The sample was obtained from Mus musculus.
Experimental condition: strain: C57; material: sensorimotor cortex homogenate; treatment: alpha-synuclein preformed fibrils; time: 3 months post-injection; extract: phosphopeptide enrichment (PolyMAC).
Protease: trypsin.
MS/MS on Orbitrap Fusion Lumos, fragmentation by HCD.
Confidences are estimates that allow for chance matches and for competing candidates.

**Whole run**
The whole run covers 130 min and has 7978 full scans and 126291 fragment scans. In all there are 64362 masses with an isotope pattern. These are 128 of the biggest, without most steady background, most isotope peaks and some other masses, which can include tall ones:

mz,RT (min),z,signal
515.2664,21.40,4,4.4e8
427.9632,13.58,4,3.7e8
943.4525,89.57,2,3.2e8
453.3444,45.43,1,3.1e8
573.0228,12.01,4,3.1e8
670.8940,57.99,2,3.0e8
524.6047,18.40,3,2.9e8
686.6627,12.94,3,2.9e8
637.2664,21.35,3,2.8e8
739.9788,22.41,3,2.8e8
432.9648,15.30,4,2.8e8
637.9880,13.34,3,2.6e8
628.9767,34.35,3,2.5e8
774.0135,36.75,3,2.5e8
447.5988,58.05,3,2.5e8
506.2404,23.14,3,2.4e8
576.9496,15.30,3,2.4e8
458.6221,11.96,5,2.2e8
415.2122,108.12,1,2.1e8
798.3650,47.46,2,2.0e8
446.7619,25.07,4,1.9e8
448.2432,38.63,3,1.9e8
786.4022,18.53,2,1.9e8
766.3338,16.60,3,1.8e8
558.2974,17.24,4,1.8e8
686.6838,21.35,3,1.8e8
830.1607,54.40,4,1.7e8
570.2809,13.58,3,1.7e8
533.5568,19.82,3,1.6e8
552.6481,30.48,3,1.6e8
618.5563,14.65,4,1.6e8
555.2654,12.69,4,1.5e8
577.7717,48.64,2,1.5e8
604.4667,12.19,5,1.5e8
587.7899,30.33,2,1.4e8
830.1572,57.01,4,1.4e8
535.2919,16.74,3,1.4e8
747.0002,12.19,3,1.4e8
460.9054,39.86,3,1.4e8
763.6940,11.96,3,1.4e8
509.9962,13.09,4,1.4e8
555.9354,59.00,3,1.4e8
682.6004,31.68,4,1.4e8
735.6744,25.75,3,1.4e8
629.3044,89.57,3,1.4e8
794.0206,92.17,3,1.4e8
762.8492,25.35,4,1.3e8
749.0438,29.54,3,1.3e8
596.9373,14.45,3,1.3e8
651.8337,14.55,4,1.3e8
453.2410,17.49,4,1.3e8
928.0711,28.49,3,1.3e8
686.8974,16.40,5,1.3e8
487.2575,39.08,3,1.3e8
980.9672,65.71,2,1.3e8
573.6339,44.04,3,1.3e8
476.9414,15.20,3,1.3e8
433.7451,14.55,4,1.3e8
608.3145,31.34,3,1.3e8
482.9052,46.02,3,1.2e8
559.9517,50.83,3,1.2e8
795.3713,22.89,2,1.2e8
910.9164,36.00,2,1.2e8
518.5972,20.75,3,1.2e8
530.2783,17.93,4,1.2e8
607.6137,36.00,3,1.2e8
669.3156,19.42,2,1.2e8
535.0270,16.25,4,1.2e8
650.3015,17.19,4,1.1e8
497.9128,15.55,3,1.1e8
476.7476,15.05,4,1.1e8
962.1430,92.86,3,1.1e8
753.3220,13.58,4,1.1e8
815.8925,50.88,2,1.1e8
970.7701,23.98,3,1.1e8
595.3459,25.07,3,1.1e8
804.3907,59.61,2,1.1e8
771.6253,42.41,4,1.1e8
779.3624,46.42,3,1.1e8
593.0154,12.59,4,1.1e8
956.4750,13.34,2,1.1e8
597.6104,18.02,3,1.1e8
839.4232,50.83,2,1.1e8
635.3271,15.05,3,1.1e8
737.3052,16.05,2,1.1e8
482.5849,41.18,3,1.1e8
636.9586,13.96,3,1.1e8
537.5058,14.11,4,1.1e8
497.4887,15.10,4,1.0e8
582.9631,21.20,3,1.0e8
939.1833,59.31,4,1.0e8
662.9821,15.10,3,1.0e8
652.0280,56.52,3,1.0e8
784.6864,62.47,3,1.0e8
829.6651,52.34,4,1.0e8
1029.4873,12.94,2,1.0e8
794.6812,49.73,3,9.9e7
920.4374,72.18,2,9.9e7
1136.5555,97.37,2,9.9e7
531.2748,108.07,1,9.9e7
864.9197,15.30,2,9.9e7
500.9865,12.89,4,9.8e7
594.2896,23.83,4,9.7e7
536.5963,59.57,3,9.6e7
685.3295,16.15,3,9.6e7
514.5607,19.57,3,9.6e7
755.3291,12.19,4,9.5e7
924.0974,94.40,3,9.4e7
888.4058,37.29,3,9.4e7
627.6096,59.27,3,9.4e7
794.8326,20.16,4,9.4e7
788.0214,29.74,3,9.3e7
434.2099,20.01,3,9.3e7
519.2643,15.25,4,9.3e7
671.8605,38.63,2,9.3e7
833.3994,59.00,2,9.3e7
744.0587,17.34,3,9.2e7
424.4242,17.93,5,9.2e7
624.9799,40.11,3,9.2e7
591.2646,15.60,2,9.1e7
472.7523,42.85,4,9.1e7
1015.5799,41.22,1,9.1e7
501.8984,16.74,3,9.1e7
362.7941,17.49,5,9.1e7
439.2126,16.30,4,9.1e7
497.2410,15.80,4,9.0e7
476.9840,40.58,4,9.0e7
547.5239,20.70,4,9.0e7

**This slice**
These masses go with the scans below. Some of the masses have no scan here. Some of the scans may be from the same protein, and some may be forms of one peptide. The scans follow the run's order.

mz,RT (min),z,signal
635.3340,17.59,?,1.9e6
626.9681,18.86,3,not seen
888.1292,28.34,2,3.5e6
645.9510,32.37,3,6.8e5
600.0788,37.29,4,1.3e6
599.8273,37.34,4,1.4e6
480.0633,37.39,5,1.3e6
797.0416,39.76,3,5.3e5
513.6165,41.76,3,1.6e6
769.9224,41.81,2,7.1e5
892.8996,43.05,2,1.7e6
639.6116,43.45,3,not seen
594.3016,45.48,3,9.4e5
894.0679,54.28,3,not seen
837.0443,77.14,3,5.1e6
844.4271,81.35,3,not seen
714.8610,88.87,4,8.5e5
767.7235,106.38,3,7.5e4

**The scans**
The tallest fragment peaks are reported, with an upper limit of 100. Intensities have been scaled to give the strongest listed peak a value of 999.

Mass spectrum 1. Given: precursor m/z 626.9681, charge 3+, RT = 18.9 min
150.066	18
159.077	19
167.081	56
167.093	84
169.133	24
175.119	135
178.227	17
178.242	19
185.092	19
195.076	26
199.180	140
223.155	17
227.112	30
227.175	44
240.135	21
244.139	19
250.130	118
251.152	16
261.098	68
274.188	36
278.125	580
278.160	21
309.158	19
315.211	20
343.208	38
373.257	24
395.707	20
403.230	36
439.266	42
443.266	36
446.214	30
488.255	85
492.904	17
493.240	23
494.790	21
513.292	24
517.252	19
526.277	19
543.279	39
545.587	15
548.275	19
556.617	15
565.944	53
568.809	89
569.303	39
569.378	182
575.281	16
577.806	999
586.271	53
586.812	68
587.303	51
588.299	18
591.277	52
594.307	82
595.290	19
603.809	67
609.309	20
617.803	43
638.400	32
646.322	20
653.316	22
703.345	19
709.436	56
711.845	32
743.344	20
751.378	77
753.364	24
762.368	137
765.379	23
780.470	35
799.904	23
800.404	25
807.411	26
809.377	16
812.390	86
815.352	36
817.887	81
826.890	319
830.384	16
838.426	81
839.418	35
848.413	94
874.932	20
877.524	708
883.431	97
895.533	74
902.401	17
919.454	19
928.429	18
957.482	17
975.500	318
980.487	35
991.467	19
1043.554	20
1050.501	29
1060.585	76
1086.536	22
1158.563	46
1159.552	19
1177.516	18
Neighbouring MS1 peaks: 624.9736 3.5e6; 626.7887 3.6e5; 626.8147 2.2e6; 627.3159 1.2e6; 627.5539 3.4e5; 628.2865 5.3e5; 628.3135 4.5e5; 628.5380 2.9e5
Peak assignments: 591.277: y6, 395.707: y8^2, 919.454: y9, 1177.516: y11, 653.316: y12^2, 751.378: y14^2, 799.904: y15^2, 594.307: p-H3PO4^3, 800.404: y15^2 13C
Peptide: IS[Phospho]PPVKEEEAKGDNTGK
Confidence in the match: 90%
Protein: Zinc finger CCCH domain-containing protein 14 (Zc3h14, Q8BJ05)

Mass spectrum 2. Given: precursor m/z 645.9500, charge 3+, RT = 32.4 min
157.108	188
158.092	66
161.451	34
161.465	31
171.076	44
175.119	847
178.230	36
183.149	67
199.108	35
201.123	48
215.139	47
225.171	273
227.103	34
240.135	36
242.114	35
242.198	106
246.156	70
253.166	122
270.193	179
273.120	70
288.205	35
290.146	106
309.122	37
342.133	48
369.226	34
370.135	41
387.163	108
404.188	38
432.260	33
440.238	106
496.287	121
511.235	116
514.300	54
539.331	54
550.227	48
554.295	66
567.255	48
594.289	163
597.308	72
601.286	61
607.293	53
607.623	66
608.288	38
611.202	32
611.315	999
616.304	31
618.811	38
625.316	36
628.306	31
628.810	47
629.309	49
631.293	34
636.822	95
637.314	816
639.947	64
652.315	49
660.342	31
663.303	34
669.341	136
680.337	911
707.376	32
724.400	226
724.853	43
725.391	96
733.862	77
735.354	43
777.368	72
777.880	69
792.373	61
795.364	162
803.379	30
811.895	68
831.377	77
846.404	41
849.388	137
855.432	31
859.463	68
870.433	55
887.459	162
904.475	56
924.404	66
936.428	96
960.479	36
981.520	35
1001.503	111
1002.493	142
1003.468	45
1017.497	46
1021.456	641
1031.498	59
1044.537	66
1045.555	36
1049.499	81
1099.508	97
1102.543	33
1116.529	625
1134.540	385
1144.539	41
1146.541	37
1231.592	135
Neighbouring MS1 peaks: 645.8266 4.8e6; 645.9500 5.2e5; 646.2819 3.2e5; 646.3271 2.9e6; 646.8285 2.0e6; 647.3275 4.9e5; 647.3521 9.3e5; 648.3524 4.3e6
Peak assignments: 175.119: y1, 440.238: y3, 652.315: y5, 554.295: y8^2, 618.811: y9^2, 669.341: y10^2, 733.862: y11^2, 157.108: y1-H2O, 158.092: y1-NH3, 660.342: y10-H2O^2, 724.853: y11-H2O^2, 811.895: y13-H3PO4^2, 639.947: p-H2O^3
Peptide: QSS[Phospho]SETELRWPDHQR
Confidence in the match: 60%
Close rivals: QS[Phospho]SSETELRWPDHQR - 15%; QSSS[Phospho]ETELRWPDHQR - 10%
The site of the modification is ambiguous.
Protein: cAMP-regulated phosphoprotein 21 (Arpp21, Q9DCB4)
Looks chimeric with: RLPEDLYNDR/2 at m/z 645.83, with 270.193: b2, 290.146: y2, 404.188: y3, 496.287: b4, 567.255: y4, 611.315: b5, 680.337: y5, 724.400: b6, 795.364: y6, 887.459: b7, 924.404: y7, 1001.503: b8, 1021.456: y8, 1116.529: b9, 1134.540: y9

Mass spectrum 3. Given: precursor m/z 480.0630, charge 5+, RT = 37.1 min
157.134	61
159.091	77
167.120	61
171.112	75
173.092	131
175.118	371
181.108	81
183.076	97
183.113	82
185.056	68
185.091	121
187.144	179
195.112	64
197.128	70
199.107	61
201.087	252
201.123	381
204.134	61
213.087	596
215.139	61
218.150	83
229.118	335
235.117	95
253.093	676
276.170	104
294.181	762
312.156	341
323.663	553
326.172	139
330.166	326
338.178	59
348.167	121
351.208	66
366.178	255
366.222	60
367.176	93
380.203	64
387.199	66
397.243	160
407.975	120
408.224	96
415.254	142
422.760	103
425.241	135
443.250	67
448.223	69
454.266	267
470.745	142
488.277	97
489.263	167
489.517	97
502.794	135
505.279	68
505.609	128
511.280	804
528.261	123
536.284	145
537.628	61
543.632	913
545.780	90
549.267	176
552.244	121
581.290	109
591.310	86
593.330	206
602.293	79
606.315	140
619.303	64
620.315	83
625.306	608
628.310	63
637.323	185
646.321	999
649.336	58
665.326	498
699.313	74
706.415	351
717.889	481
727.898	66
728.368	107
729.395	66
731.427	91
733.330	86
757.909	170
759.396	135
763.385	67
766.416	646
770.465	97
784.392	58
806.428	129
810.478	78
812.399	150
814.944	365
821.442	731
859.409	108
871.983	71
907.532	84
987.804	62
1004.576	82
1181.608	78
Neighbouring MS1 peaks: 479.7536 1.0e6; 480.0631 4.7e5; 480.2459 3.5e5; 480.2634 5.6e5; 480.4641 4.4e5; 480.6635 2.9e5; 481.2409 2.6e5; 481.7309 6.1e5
Peak assignments: 175.118: y1, 528.261: y4, 625.306: y5, 859.409: y7, 1181.608: y10, 591.310: y10^2, 717.889: y12^2, 766.416: y13^2, 511.280: y13^3, 814.944: y14^2, 543.632: y14^3, 229.118: b2, 330.166: b3, 443.250: b4, 757.909: y13-NH3^2, 806.428: y14-NH3^2, 312.156: b3-H2O, 425.241: b4-H2O, 637.323: b6-H2O, 201.123: a2, 415.254: a4, 326.172: IPD internal
Peptide: LDTIPDIPPPRPPKPHPTHDR
Confidence in the match: 99%
Protein: GRB2-associated-binding protein 1 (Gab1, Q9QYY0)
Looks chimeric with: HDIIGEFK/2 at m/z 479.75, with 253.093: b2, 294.181: y2, 366.178: b3, 536.284: b5, 593.330: y5, 665.326: b6, 706.415: y6, 812.399: b7, 821.442: y7

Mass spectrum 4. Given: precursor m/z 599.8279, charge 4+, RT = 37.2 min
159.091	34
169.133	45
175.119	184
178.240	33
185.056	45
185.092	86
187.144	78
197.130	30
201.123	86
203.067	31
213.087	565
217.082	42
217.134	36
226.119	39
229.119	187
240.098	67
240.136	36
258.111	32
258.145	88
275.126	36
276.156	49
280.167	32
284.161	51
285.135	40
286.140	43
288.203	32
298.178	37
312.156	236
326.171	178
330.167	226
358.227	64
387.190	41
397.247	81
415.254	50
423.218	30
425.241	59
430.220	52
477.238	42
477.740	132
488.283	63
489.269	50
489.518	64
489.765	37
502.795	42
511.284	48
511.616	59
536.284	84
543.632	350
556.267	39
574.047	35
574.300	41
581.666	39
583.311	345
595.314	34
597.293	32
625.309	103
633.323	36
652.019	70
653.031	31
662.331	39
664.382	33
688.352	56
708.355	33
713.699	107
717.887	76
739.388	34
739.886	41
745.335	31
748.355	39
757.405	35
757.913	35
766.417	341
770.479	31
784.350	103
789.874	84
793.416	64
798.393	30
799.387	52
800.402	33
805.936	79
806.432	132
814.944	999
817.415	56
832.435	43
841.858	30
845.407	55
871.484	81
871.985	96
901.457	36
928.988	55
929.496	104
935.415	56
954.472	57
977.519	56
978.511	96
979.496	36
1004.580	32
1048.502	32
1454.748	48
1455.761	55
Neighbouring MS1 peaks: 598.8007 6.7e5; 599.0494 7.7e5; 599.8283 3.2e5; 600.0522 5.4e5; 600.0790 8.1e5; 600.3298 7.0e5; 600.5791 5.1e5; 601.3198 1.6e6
Same neutral mass as scan 3, in a different charge state and at about the same time. Recurring here: that scan's b3, y1, y5, y12^2, y13^2, y13^3, y14^2 and y14^3.
Peak assignments: 175.119: y1, 625.309: y5, 717.887: y12^2, 766.417: y13^2, 511.284: y13^3, 814.944: y14^2, 543.632: y14^3, 871.484: y15^2, 928.988: y16^2, 977.519: y17^2, 652.019: y17^3, 229.119: b2, 330.167: b3, 745.335: y6-NH3, 757.405: y13-H2O^2, 757.913: y13-NH3^2, 805.936: y14-H2O^2, 806.432: y14-NH3^2, 312.156: b3-H2O, 425.241: b4-H2O, 201.123: a2, 185.092: PD-CO internal, 213.087: PD internal, 217.082: DT internal, 326.171: IPD internal, 511.616: y13^3 13C, 871.985: y15^2 13C, 929.496: y16^2 13C
Peptide: LDTIPDIPPPRPPKPHPTHDR
Confidence in the match: 99%
Protein: GRB2-associated-binding protein 1 (Gab1, Q9QYY0)

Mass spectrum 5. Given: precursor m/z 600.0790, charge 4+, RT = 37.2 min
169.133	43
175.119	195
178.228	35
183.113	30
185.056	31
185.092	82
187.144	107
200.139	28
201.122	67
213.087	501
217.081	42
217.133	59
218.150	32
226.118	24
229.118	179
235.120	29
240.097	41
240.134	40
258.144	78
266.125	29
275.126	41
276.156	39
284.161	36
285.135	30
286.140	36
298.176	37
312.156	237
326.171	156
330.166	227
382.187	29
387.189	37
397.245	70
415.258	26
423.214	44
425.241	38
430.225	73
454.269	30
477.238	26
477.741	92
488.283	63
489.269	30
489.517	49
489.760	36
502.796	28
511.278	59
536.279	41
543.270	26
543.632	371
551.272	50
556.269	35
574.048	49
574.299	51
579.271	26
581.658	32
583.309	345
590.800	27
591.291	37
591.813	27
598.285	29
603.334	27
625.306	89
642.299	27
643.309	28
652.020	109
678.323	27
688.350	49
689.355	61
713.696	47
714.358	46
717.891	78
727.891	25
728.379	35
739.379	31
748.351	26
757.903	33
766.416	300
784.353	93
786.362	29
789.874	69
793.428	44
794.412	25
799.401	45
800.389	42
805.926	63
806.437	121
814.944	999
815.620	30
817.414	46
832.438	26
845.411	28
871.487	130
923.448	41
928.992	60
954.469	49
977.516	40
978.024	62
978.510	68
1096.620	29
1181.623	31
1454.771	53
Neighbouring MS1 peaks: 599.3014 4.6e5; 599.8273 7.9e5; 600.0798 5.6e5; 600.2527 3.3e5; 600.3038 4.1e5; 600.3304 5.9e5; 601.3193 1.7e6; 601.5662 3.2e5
Peak assignments: 175.119: y1, 625.306: y5, 1181.623: y10, 717.891: y12^2, 766.416: y13^2, 511.278: y13^3, 814.944: y14^2, 543.632: y14^3, 871.487: y15^2, 928.992: y16^2, 977.516: y17^2, 652.020: y17^3, 229.118: b2, 330.166: b3, 757.903: y13-NH3^2, 806.437: y14-NH3^2, 312.156: b3-H2O, 425.241: b4-H2O, 201.122: a2, 185.092: PD-CO internal, 213.087: PD internal, 217.081: DT internal, 235.120: PH internal, 326.171: IPD internal, 978.024: y17^2 13C
Peptide: LDTIPDIPPPRPPKPHPTHDR selected as M+1
Confidence in the match: 99%
Protein: GRB2-associated-binding protein 1 (Gab1, Q9QYY0)

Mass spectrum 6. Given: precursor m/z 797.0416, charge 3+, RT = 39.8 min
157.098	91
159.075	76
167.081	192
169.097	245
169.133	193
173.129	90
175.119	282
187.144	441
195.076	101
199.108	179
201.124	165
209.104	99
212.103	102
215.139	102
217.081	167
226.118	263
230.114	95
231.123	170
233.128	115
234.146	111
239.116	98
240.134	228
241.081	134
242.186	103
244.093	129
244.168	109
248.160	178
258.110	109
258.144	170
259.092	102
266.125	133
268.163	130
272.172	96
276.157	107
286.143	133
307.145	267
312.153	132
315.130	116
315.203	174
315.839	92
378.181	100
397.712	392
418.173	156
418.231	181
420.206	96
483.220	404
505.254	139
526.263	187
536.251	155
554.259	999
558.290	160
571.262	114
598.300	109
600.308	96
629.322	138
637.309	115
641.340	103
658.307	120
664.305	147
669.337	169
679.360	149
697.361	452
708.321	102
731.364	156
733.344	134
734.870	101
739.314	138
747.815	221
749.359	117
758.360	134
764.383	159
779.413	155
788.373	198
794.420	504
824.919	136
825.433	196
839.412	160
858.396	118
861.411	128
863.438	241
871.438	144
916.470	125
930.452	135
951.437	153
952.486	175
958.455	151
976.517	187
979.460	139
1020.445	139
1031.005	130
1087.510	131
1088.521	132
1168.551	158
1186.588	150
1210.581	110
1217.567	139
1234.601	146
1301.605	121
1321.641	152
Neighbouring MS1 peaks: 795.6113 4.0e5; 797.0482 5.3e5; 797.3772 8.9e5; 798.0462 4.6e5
Peak assignments: 248.160: y2, 600.308: y5, 697.361: y6, 794.420: y7, 397.712: y7^2, 598.300: b5, 669.337: b6, 1186.588: b11, 658.307: b12^2, 679.360: y6-H2O, 863.438: y8-H3PO4, 976.517: y9-H3PO4, 1234.601: y11-H3PO4, 1321.641: y12-H3PO4, 839.412: b8-H2O, 420.206: b8-H2O^2, 952.486: b9-H2O, 1168.551: b11-H2O, 749.359: b14-H3PO4^2, 958.455: b18-H3PO4^2, 169.133: a2, 641.340: a6, 764.383: p-H3PO4^3
Peptide: VPYTHASTLSEELS[Phospho]PPSHQTK
Confidence in the match: 99%
Protein: Nuclear mitotic apparatus protein 1 (Numa1, E9Q7G0)

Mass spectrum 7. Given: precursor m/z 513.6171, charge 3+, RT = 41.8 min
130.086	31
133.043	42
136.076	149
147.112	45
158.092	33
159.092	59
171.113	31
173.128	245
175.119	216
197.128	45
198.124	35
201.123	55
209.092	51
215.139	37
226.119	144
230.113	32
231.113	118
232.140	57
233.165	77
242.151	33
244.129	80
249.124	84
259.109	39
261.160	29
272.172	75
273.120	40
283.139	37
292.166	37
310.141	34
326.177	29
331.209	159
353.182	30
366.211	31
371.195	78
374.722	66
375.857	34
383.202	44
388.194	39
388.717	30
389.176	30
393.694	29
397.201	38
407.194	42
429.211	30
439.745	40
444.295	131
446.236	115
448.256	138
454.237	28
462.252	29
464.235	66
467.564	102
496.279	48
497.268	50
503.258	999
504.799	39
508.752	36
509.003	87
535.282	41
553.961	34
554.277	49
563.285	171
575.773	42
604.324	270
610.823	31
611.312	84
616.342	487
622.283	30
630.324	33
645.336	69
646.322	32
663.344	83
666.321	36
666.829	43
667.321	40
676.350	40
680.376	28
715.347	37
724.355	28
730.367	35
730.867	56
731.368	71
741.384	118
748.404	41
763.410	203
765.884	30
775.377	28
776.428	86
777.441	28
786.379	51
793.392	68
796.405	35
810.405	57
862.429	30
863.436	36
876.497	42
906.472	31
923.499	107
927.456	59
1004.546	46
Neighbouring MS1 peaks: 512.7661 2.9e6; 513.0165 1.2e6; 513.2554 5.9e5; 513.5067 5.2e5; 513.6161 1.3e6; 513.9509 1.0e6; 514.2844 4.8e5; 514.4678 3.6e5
Peak assignments: 175.119: y1, 446.236: y4, 503.258: y5, 616.342: y6, 763.410: y7, 876.497: y8, 1004.546: y9, 244.129: b2, 407.194: b3, 535.282: b4, 663.344: b5, 776.428: b6, 388.717: b6^2, 923.499: b7, 462.252: b7^2, 158.092: y1-NH3, 273.120: y2-NH3, 429.211: y4-NH3, 226.119: b2-H2O, 389.176: b3-H2O, 645.336: b5-H2O, 646.322: b5-NH3, 906.472: b7-NH3, 171.113: LG internal, 233.165: IF-CO internal, 242.151: QI internal, 261.160: IF internal, 292.166: KY internal, 136.076: imm Y
Peptide: DKYKQIFLGGVDR
Confidence in the match: 99%
Protein: ADP/ATP translocase 1 (Slc25a4, P48962)

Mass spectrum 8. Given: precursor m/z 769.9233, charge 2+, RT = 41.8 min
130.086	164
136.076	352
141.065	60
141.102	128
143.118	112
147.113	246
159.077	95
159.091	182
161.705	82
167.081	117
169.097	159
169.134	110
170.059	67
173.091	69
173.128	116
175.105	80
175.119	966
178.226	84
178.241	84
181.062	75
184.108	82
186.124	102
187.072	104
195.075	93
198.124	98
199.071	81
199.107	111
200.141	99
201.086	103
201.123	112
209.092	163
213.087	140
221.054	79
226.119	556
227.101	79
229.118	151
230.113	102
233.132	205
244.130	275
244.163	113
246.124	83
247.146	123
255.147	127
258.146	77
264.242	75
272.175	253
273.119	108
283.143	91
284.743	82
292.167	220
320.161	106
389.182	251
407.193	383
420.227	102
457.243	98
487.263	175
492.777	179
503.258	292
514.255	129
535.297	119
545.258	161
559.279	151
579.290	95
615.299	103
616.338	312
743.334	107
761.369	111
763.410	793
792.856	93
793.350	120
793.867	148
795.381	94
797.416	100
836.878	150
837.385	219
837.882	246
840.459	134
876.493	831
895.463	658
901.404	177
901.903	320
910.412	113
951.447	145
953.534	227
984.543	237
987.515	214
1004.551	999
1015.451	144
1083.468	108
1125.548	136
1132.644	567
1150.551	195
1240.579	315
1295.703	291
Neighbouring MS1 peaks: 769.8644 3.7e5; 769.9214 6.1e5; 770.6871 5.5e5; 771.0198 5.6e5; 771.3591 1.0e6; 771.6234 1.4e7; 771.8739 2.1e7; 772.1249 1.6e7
Same neutral mass as scan 7, in a different charge state and at about the same time. Shared peaks include scan 7's b2, b3, y1, y5, y6, y7, y8 and y9.
Peak assignments: 175.119: y1, 503.258: y5, 616.338: y6, 763.410: y7, 876.493: y8, 1004.551: y9, 1132.644: y10, 1295.703: y11, 244.130: b2, 407.193: b3, 273.119: y2-NH3, 987.515: y9-NH3, 226.119: b2-H2O, 227.101: b2-NH3, 389.182: b3-H2O, 292.167: KY internal, 420.227: YKQ internal, 136.076: imm Y
Peptide: DKYKQIFLGGVDR
Confidence in the match: 99%
Protein: ADP/ATP translocase 1 (Slc25a4, P48962)

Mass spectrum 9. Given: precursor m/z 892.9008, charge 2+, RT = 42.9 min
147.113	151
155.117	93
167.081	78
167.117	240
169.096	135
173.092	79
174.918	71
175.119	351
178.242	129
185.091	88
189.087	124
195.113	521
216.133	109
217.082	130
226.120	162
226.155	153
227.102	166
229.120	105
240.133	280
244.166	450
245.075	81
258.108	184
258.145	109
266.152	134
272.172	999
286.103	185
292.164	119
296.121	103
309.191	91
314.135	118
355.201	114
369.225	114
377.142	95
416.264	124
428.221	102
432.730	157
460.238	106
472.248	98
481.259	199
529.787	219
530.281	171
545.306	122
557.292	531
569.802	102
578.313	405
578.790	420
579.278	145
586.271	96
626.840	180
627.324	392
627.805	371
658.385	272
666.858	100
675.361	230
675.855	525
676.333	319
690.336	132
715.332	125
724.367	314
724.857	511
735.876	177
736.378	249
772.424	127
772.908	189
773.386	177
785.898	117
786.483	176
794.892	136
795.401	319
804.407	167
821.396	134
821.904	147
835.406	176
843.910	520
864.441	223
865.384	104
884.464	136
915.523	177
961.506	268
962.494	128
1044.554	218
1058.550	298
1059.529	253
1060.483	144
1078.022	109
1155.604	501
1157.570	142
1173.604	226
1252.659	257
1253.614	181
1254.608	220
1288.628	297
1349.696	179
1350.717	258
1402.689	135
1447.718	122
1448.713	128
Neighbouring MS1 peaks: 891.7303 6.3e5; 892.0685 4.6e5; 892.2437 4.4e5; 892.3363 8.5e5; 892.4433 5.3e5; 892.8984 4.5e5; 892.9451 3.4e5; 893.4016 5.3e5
Peak assignments: 175.119: y1, 416.264: y3, 545.306: y4, 658.385: y5, 786.483: y6, 915.523: y7, 1044.554: y8, 1173.604: y9, 1288.628: y10, 217.082: b2, 1155.604: y9-H2O, 578.313: y9-H2O^2, 578.790: y9-NH3^2, 735.876: y12-H3PO4^2, 286.103: b3-H3PO4, 189.087: a2, 843.910: p-H3PO4^2, 736.378: y12-H3PO4^2 13C
Peptide: SES[Phospho]LDEEEKLELQR
Confidence in the match: 98%
Protein: cAMP-regulated phosphoprotein 21 (Arpp21, Q9DCB4)

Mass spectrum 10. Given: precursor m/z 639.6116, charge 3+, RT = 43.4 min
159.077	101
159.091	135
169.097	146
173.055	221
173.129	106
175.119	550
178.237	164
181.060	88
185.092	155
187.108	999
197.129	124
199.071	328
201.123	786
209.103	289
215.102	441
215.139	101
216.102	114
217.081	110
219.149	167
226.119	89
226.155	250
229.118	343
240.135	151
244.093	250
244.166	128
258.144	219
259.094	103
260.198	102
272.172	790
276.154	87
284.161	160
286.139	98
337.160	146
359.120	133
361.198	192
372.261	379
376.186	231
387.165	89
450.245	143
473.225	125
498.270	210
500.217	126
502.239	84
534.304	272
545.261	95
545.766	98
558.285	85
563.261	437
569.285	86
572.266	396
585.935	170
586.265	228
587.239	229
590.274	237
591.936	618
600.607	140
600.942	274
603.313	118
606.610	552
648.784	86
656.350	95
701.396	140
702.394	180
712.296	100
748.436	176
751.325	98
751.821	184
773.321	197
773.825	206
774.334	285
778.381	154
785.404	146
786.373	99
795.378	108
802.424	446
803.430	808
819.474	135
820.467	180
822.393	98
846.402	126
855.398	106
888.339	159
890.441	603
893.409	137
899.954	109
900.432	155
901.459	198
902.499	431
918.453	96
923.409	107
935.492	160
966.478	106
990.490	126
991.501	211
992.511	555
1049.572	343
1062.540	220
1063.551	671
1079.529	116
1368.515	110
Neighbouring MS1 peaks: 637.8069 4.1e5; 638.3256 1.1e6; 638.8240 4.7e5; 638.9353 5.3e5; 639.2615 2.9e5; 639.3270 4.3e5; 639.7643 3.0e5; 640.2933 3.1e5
Peak assignments: 175.119: y1, 587.239: y4, 773.321: y5, 387.165: y5^2, 888.339: y6, 1368.515: y10, 923.409: y14^2, 209.103: b2, 337.160: b3, 450.245: b4, 159.091: imm W
Peptide: AHQLVMEGYN[Deamidated]WC[Carbamidomethyl]HDR
Confidence in the match: 85%
Close rivals: another sequence or form - 15%
Protein: Serine/threonine-protein phosphatase 2A catalytic subunit alpha isoform (Ppp2ca, P63330) (or a close relative)

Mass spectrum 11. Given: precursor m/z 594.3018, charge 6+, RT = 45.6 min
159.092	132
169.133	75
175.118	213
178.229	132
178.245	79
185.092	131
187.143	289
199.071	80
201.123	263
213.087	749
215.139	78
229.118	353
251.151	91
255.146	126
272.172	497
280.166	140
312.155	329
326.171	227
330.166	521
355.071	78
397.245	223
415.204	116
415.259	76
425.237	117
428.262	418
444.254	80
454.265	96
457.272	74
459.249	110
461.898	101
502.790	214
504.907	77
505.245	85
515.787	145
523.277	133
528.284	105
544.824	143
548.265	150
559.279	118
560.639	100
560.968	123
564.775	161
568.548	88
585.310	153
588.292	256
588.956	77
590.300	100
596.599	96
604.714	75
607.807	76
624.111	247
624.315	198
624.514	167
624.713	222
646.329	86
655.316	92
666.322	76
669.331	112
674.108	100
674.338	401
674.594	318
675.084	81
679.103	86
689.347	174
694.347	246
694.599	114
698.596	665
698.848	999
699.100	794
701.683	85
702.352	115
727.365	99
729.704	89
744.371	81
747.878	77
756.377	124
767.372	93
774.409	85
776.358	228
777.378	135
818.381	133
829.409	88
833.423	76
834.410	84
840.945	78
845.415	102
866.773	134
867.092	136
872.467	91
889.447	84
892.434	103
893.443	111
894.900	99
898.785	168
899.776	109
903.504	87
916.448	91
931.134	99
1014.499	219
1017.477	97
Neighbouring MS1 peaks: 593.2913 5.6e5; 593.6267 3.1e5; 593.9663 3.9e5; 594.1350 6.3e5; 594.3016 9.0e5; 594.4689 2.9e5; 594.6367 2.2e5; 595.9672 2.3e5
Peak assignments: 175.118: y1, 272.172: y2, 428.262: y4, 588.292: y5, 689.347: y6, 818.381: y7, 1014.499: y9, 596.599: y15^3, 898.785: y23^3, 931.134: y24^3, 229.118: b2, 330.166: b3, 255.146: y2-NH3, 845.415: y15-H3PO4^2, 312.155: b3-H2O, 425.237: b4-H2O, 201.123: a2, 326.171: IPD internal
Peptide: LDTIPDIPPPRPPKPHPTHDRS[Phospho]PVETC[Carbamidomethyl]GVPR selected as M+2
Confidence in the match: 70%
Close rivals: LDTIPDIPPPRPPKPHPT[Phospho]HDRSPVETC[Carbamidomethyl]GVPR selected as M+2 - 20%
The site of the modification is ambiguous.
Protein: GRB2-associated-binding protein 1 (Gab1, Q9QYY0)

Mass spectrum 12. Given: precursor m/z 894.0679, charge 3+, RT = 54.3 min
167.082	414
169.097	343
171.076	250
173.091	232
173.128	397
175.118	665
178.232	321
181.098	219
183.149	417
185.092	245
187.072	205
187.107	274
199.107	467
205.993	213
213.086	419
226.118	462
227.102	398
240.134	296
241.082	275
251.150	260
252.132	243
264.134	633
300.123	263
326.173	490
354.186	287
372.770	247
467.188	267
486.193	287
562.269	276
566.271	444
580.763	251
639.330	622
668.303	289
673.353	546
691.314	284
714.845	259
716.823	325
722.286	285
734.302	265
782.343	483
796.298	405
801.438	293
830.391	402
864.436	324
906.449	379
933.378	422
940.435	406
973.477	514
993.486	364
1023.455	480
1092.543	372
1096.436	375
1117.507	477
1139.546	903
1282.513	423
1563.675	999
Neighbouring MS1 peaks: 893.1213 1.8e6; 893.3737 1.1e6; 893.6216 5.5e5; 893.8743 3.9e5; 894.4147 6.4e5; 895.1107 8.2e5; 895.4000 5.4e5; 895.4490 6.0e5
Peak assignments: 175.118: y1, 796.298: y6, 1096.436: y8, 1282.513: y10, 1563.675: y13, 782.343: y13^2, 933.378: b8, 467.188: b8^2, 1117.507: b10, 354.186: b3-H3PO4, 566.271: b5-H3PO4, 906.449: b9-H3PO4
Peptide: RQS[Phospho]PDAPTALPALADYHEC[Carbamidomethyl]TAC[Carbamidomethyl]R
Confidence in the match: 90%
Protein: Zinc finger protein ZFPM1 (Zfpm1, O35615)

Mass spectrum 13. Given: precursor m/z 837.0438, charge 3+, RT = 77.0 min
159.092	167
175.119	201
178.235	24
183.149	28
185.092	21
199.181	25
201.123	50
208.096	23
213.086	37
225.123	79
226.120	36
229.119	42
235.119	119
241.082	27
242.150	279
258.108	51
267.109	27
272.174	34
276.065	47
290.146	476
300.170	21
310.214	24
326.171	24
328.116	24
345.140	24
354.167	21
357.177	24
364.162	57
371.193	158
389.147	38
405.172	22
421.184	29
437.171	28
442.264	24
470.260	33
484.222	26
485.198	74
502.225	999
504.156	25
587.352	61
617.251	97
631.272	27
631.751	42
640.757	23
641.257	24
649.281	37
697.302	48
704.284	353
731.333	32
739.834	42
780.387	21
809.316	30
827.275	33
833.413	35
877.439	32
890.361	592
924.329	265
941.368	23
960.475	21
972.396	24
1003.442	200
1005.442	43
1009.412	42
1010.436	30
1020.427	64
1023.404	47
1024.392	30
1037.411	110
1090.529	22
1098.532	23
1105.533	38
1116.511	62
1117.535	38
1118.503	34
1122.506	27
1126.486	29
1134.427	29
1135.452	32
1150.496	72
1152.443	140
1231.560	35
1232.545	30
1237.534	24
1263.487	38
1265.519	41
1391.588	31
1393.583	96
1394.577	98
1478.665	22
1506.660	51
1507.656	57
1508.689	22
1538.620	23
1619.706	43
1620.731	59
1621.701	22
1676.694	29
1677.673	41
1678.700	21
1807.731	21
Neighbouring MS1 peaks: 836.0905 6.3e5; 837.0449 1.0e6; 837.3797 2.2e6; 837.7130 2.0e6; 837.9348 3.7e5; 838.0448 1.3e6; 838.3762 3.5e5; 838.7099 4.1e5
Peak assignments: 175.119: y1, 290.146: y2, 405.172: y3, 502.225: y4, 617.251: y5, 704.284: y6, 890.361: y7, 1003.442: y8, 1231.560: y10, 1391.588: y11, 1676.694: y14, 1020.427: y17^2, 242.150: b2, 371.193: b3, 470.260: b4, 833.413: b7, 1393.583: b12, 697.302: b12^2, 1506.660: b13, 484.222: y4-H2O, 485.198: y4-NH3, 437.171: y7-NH3^2, 1098.532: y9-H2O, 225.123: b2-NH3, 354.167: b3-NH3, 631.272: b11-NH3^2, 442.264: a4, 1478.665: a13, 185.092: DP-CO internal, 201.123: EV-CO internal, 213.086: DP internal, 229.119: EV internal, 235.119: PH internal, 258.108: QE internal, 267.109: HE internal, 272.174: LW-CO internal, 276.065: C[Carbamidomethyl]D internal, 300.170: LW internal, 326.171: EVP internal, 328.116: DPD internal, 357.177: QEV internal, 364.162: PHE internal, 389.147: C[Carbamidomethyl]DL internal, 421.184: PHEG internal, 504.156: PMC[Carbamidomethyl]D internal, 159.092: imm W, 1394.577: b12 13C, 1507.656: b13 13C
Peptide: LQEVPHEGPMC[Carbamidomethyl]DLLWSDPDDR
Confidence in the match: 99%
Protein: Serine/threonine-protein phosphatase 2A catalytic subunit alpha isoform (Ppp2ca, P63330) (or a close relative)

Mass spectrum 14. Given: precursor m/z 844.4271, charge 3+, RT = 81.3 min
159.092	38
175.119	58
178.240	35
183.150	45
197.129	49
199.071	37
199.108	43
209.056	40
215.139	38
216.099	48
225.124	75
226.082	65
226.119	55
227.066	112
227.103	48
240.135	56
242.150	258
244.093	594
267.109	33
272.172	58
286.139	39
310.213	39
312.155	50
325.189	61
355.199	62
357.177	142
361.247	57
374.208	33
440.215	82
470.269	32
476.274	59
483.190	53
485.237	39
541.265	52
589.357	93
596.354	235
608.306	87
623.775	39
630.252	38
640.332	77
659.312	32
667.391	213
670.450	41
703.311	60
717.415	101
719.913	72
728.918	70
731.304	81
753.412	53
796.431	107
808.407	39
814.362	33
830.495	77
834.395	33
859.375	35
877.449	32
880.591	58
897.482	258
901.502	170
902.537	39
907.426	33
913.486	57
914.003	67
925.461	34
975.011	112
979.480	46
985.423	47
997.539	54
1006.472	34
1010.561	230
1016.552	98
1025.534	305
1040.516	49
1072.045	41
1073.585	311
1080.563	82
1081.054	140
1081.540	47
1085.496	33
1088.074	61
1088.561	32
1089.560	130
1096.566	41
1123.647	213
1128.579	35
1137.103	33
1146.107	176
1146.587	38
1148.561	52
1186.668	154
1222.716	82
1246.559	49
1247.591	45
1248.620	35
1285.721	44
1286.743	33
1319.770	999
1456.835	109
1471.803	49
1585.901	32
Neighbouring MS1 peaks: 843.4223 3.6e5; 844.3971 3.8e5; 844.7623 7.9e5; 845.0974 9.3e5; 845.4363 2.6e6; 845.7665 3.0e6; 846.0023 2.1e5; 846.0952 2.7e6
Peak assignments: 361.247: y3, 476.274: y4, 589.357: y5, 717.415: y6, 830.495: y7, 1016.552: y9, 1073.585: y10, 1186.668: y11, 1285.721: y12, 1471.803: y14, 913.486: y17^2, 997.539: y19^2, 1081.054: y20^2, 242.150: b2, 1246.559: b11, 623.775: b11^2, 1072.045: y20-H2O^2, 1096.566: y21-H3PO4^2, 225.124: b2-NH3, 440.215: b4-H3PO4, 608.306: b6-H3PO4, 834.395: b8-H3PO4, 1148.561: b11-H3PO4, 244.093: GDA internal, 286.139: GEV internal, 355.199: PEK internal, 357.177: QLD internal, 541.265: PEKGE internal, 640.332: PEKGEV internal
Peptide: LQES[Phospho]PAPEKGEVLGDALQLDTLK
Confidence in the match: 99%
Protein: Nuclear mitotic apparatus protein 1 (Numa1, E9Q7G0)

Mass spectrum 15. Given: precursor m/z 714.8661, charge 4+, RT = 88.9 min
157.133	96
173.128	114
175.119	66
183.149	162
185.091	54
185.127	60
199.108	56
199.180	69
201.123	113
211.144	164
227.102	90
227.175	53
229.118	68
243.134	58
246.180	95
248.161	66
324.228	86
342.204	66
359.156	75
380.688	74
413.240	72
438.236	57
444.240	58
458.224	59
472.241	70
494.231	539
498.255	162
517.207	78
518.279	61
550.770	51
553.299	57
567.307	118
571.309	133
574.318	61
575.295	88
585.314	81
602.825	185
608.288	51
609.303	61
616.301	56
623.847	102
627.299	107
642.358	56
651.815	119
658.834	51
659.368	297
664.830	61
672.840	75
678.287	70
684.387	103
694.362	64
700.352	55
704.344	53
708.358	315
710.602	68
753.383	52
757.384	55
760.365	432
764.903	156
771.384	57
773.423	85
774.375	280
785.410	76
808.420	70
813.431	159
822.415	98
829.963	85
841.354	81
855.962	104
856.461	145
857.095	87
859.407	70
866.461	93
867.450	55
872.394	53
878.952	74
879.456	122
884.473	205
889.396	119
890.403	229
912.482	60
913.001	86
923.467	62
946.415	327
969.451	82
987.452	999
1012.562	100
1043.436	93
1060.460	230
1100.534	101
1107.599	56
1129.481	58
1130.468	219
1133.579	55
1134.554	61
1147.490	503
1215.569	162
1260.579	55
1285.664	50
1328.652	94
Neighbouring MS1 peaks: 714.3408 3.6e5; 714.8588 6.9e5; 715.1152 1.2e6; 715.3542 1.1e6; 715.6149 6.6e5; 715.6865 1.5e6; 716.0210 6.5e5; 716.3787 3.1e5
Peak assignments: 438.236: y3, 575.295: y4, 704.344: y5, 890.403: y7, 987.452: y8, 494.231: y8^2, 1100.534: y9, 550.770: y9^2, 1215.569: y10, 608.288: y10^2, 1328.652: y11, 664.830: y11^2, 211.144: b2, 324.228: b3, 672.840: b11^2, 708.358: b12^2, 764.903: b13^2, 878.952: b15^2, 872.394: y7-H2O, 969.451: y8-H2O, 574.318: b10-H3PO4^2, 623.847: b11-H3PO4^2, 659.368: b12-H3PO4^2, 829.963: b15-H3PO4^2, 183.149: a2, 710.602: p-NH3^4, 342.204: ILD internal, 413.240: AILD internal, 678.287: PEGEHQ internal, 879.456: b15^2 13C
Peptide: IPLIKS[Phospho]HNDFVAILDLPEGEHQYK
Confidence in the match: 99%
Protein: 5'-AMP-activated protein kinase subunit beta-2 (Prkab2, Q6PAM0)
Looks chimeric with: VTEQLIEAISNGDFESYTK/3 at m/z 715.35, with 201.123: b2, 248.161: y2, 458.224: b4, 498.255: y4, 571.309: b5, 627.299: y5, 884.473: b8, 889.396: y7, 946.415: y8, 1060.460: y9, 1147.490: y10, 1260.579: y11

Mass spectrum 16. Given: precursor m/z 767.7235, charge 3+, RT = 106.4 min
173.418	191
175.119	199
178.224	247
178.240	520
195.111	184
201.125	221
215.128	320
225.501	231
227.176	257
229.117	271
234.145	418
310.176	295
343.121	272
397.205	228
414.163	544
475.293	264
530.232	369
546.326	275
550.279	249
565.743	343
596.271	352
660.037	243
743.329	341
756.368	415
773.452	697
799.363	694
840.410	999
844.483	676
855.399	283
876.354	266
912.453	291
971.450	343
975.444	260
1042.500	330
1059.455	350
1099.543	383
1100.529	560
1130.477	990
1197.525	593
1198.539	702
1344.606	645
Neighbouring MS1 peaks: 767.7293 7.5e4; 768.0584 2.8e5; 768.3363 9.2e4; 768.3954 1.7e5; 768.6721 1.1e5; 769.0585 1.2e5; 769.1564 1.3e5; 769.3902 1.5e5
Peak assignments: 234.145: y2, 475.293: y5, 546.326: y6, 773.452: y9, 844.483: y10, 343.121: b3, 414.163: b4, 1197.525: b10, 1344.606: b11, 596.271: b6-H3PO4, 743.329: b7-H3PO4, 1099.543: b10-H3PO4, 550.279: b10-H3PO4^2, 1198.539: b10 13C
Peptide: [Acetyl]-GDQALS[Phospho]FLKDFLAGGIAAAVSK
Confidence in the match: 99%
Protein: ADP/ATP translocase 1 (Slc25a4, P48962)

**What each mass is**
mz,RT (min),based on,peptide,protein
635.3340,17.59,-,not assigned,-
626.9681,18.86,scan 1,IS[Phospho]PPVKEEEAKGDNTGK,Zc3h14
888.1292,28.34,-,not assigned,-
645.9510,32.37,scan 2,QSS[Phospho]SETELRWPDHQR (site uncertain),Arpp21
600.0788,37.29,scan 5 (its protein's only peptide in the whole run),LDTIPDIPPPRPPKPHPTHDR selected as M+1,Gab1 (rests on one peptide)
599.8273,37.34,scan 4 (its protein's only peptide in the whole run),LDTIPDIPPPRPPKPHPTHDR,Gab1 (rests on one peptide)
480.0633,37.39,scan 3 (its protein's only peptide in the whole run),LDTIPDIPPPRPPKPHPTHDR,Gab1 (rests on one peptide)
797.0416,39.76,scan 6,VPYTHASTLSEELS[Phospho]PPSHQTK,Numa1
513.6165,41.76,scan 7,DKYKQIFLGGVDR,Slc25a4
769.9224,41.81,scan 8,DKYKQIFLGGVDR,Slc25a4
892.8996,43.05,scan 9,SES[Phospho]LDEEEKLELQR,Arpp21
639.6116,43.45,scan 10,AHQLVMEGYN[Deamidated]WC[Carbamidomethyl]HDR,Ppp2ca (or a close relative)
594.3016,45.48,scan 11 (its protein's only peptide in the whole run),LDTIPDIPPPRPPKPHPTHDRS[Phospho]PVETC[Carbamidomethyl]GVPR selected as M+2 (site uncertain),Gab1 (rests on one peptide)
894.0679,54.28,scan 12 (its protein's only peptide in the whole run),RQS[Phospho]PDAPTALPALADYHEC[Carbamidomethyl]TAC[Carbamidomethyl]R,Zfpm1 (rests on one peptide)
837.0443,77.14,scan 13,LQEVPHEGPMC[Carbamidomethyl]DLLWSDPDDR,Ppp2ca (or a close relative)
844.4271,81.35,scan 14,LQES[Phospho]PAPEKGEVLGDALQLDTLK,Numa1
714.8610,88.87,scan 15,IPLIKS[Phospho]HNDFVAILDLPEGEHQYK,Prkab2
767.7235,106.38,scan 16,[Acetyl]-GDQALS[Phospho]FLKDFLAGGIAAAVSK,Slc25a4

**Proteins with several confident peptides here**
- Scans 2 and 9: 2 peptides of cAMP-regulated phosphoprotein 21 (Arpp21, Q9DCB4). These scans cover residues 30-43 and 344-358 of its 807 residues.
- Scans 3, 4, 5 and 11: 2 peptides of GRB2-associated-binding protein 1 (Gab1, Q9QYY0). These scans cover residues 334-364 of its 695 residues.
- Scans 6 and 14: 2 peptides of Nuclear mitotic apparatus protein 1 (Numa1, E9Q7G0). These scans cover residues 154-174 and 395-417 of its 2094 residues.
- Scans 7, 8 and 16: 2 peptides of ADP/ATP translocase 1 (Slc25a4, P48962). These scans cover residues 2-23 and 93-105 of its 298 residues.
- Scans 10 and 13: 2 peptides of Serine/threonine-protein phosphatase 2A catalytic subunit alpha isoform (Ppp2ca, P63330). These scans cover residues 186-206 and 240-254 of its 309 residues. Each could also come from a close relative.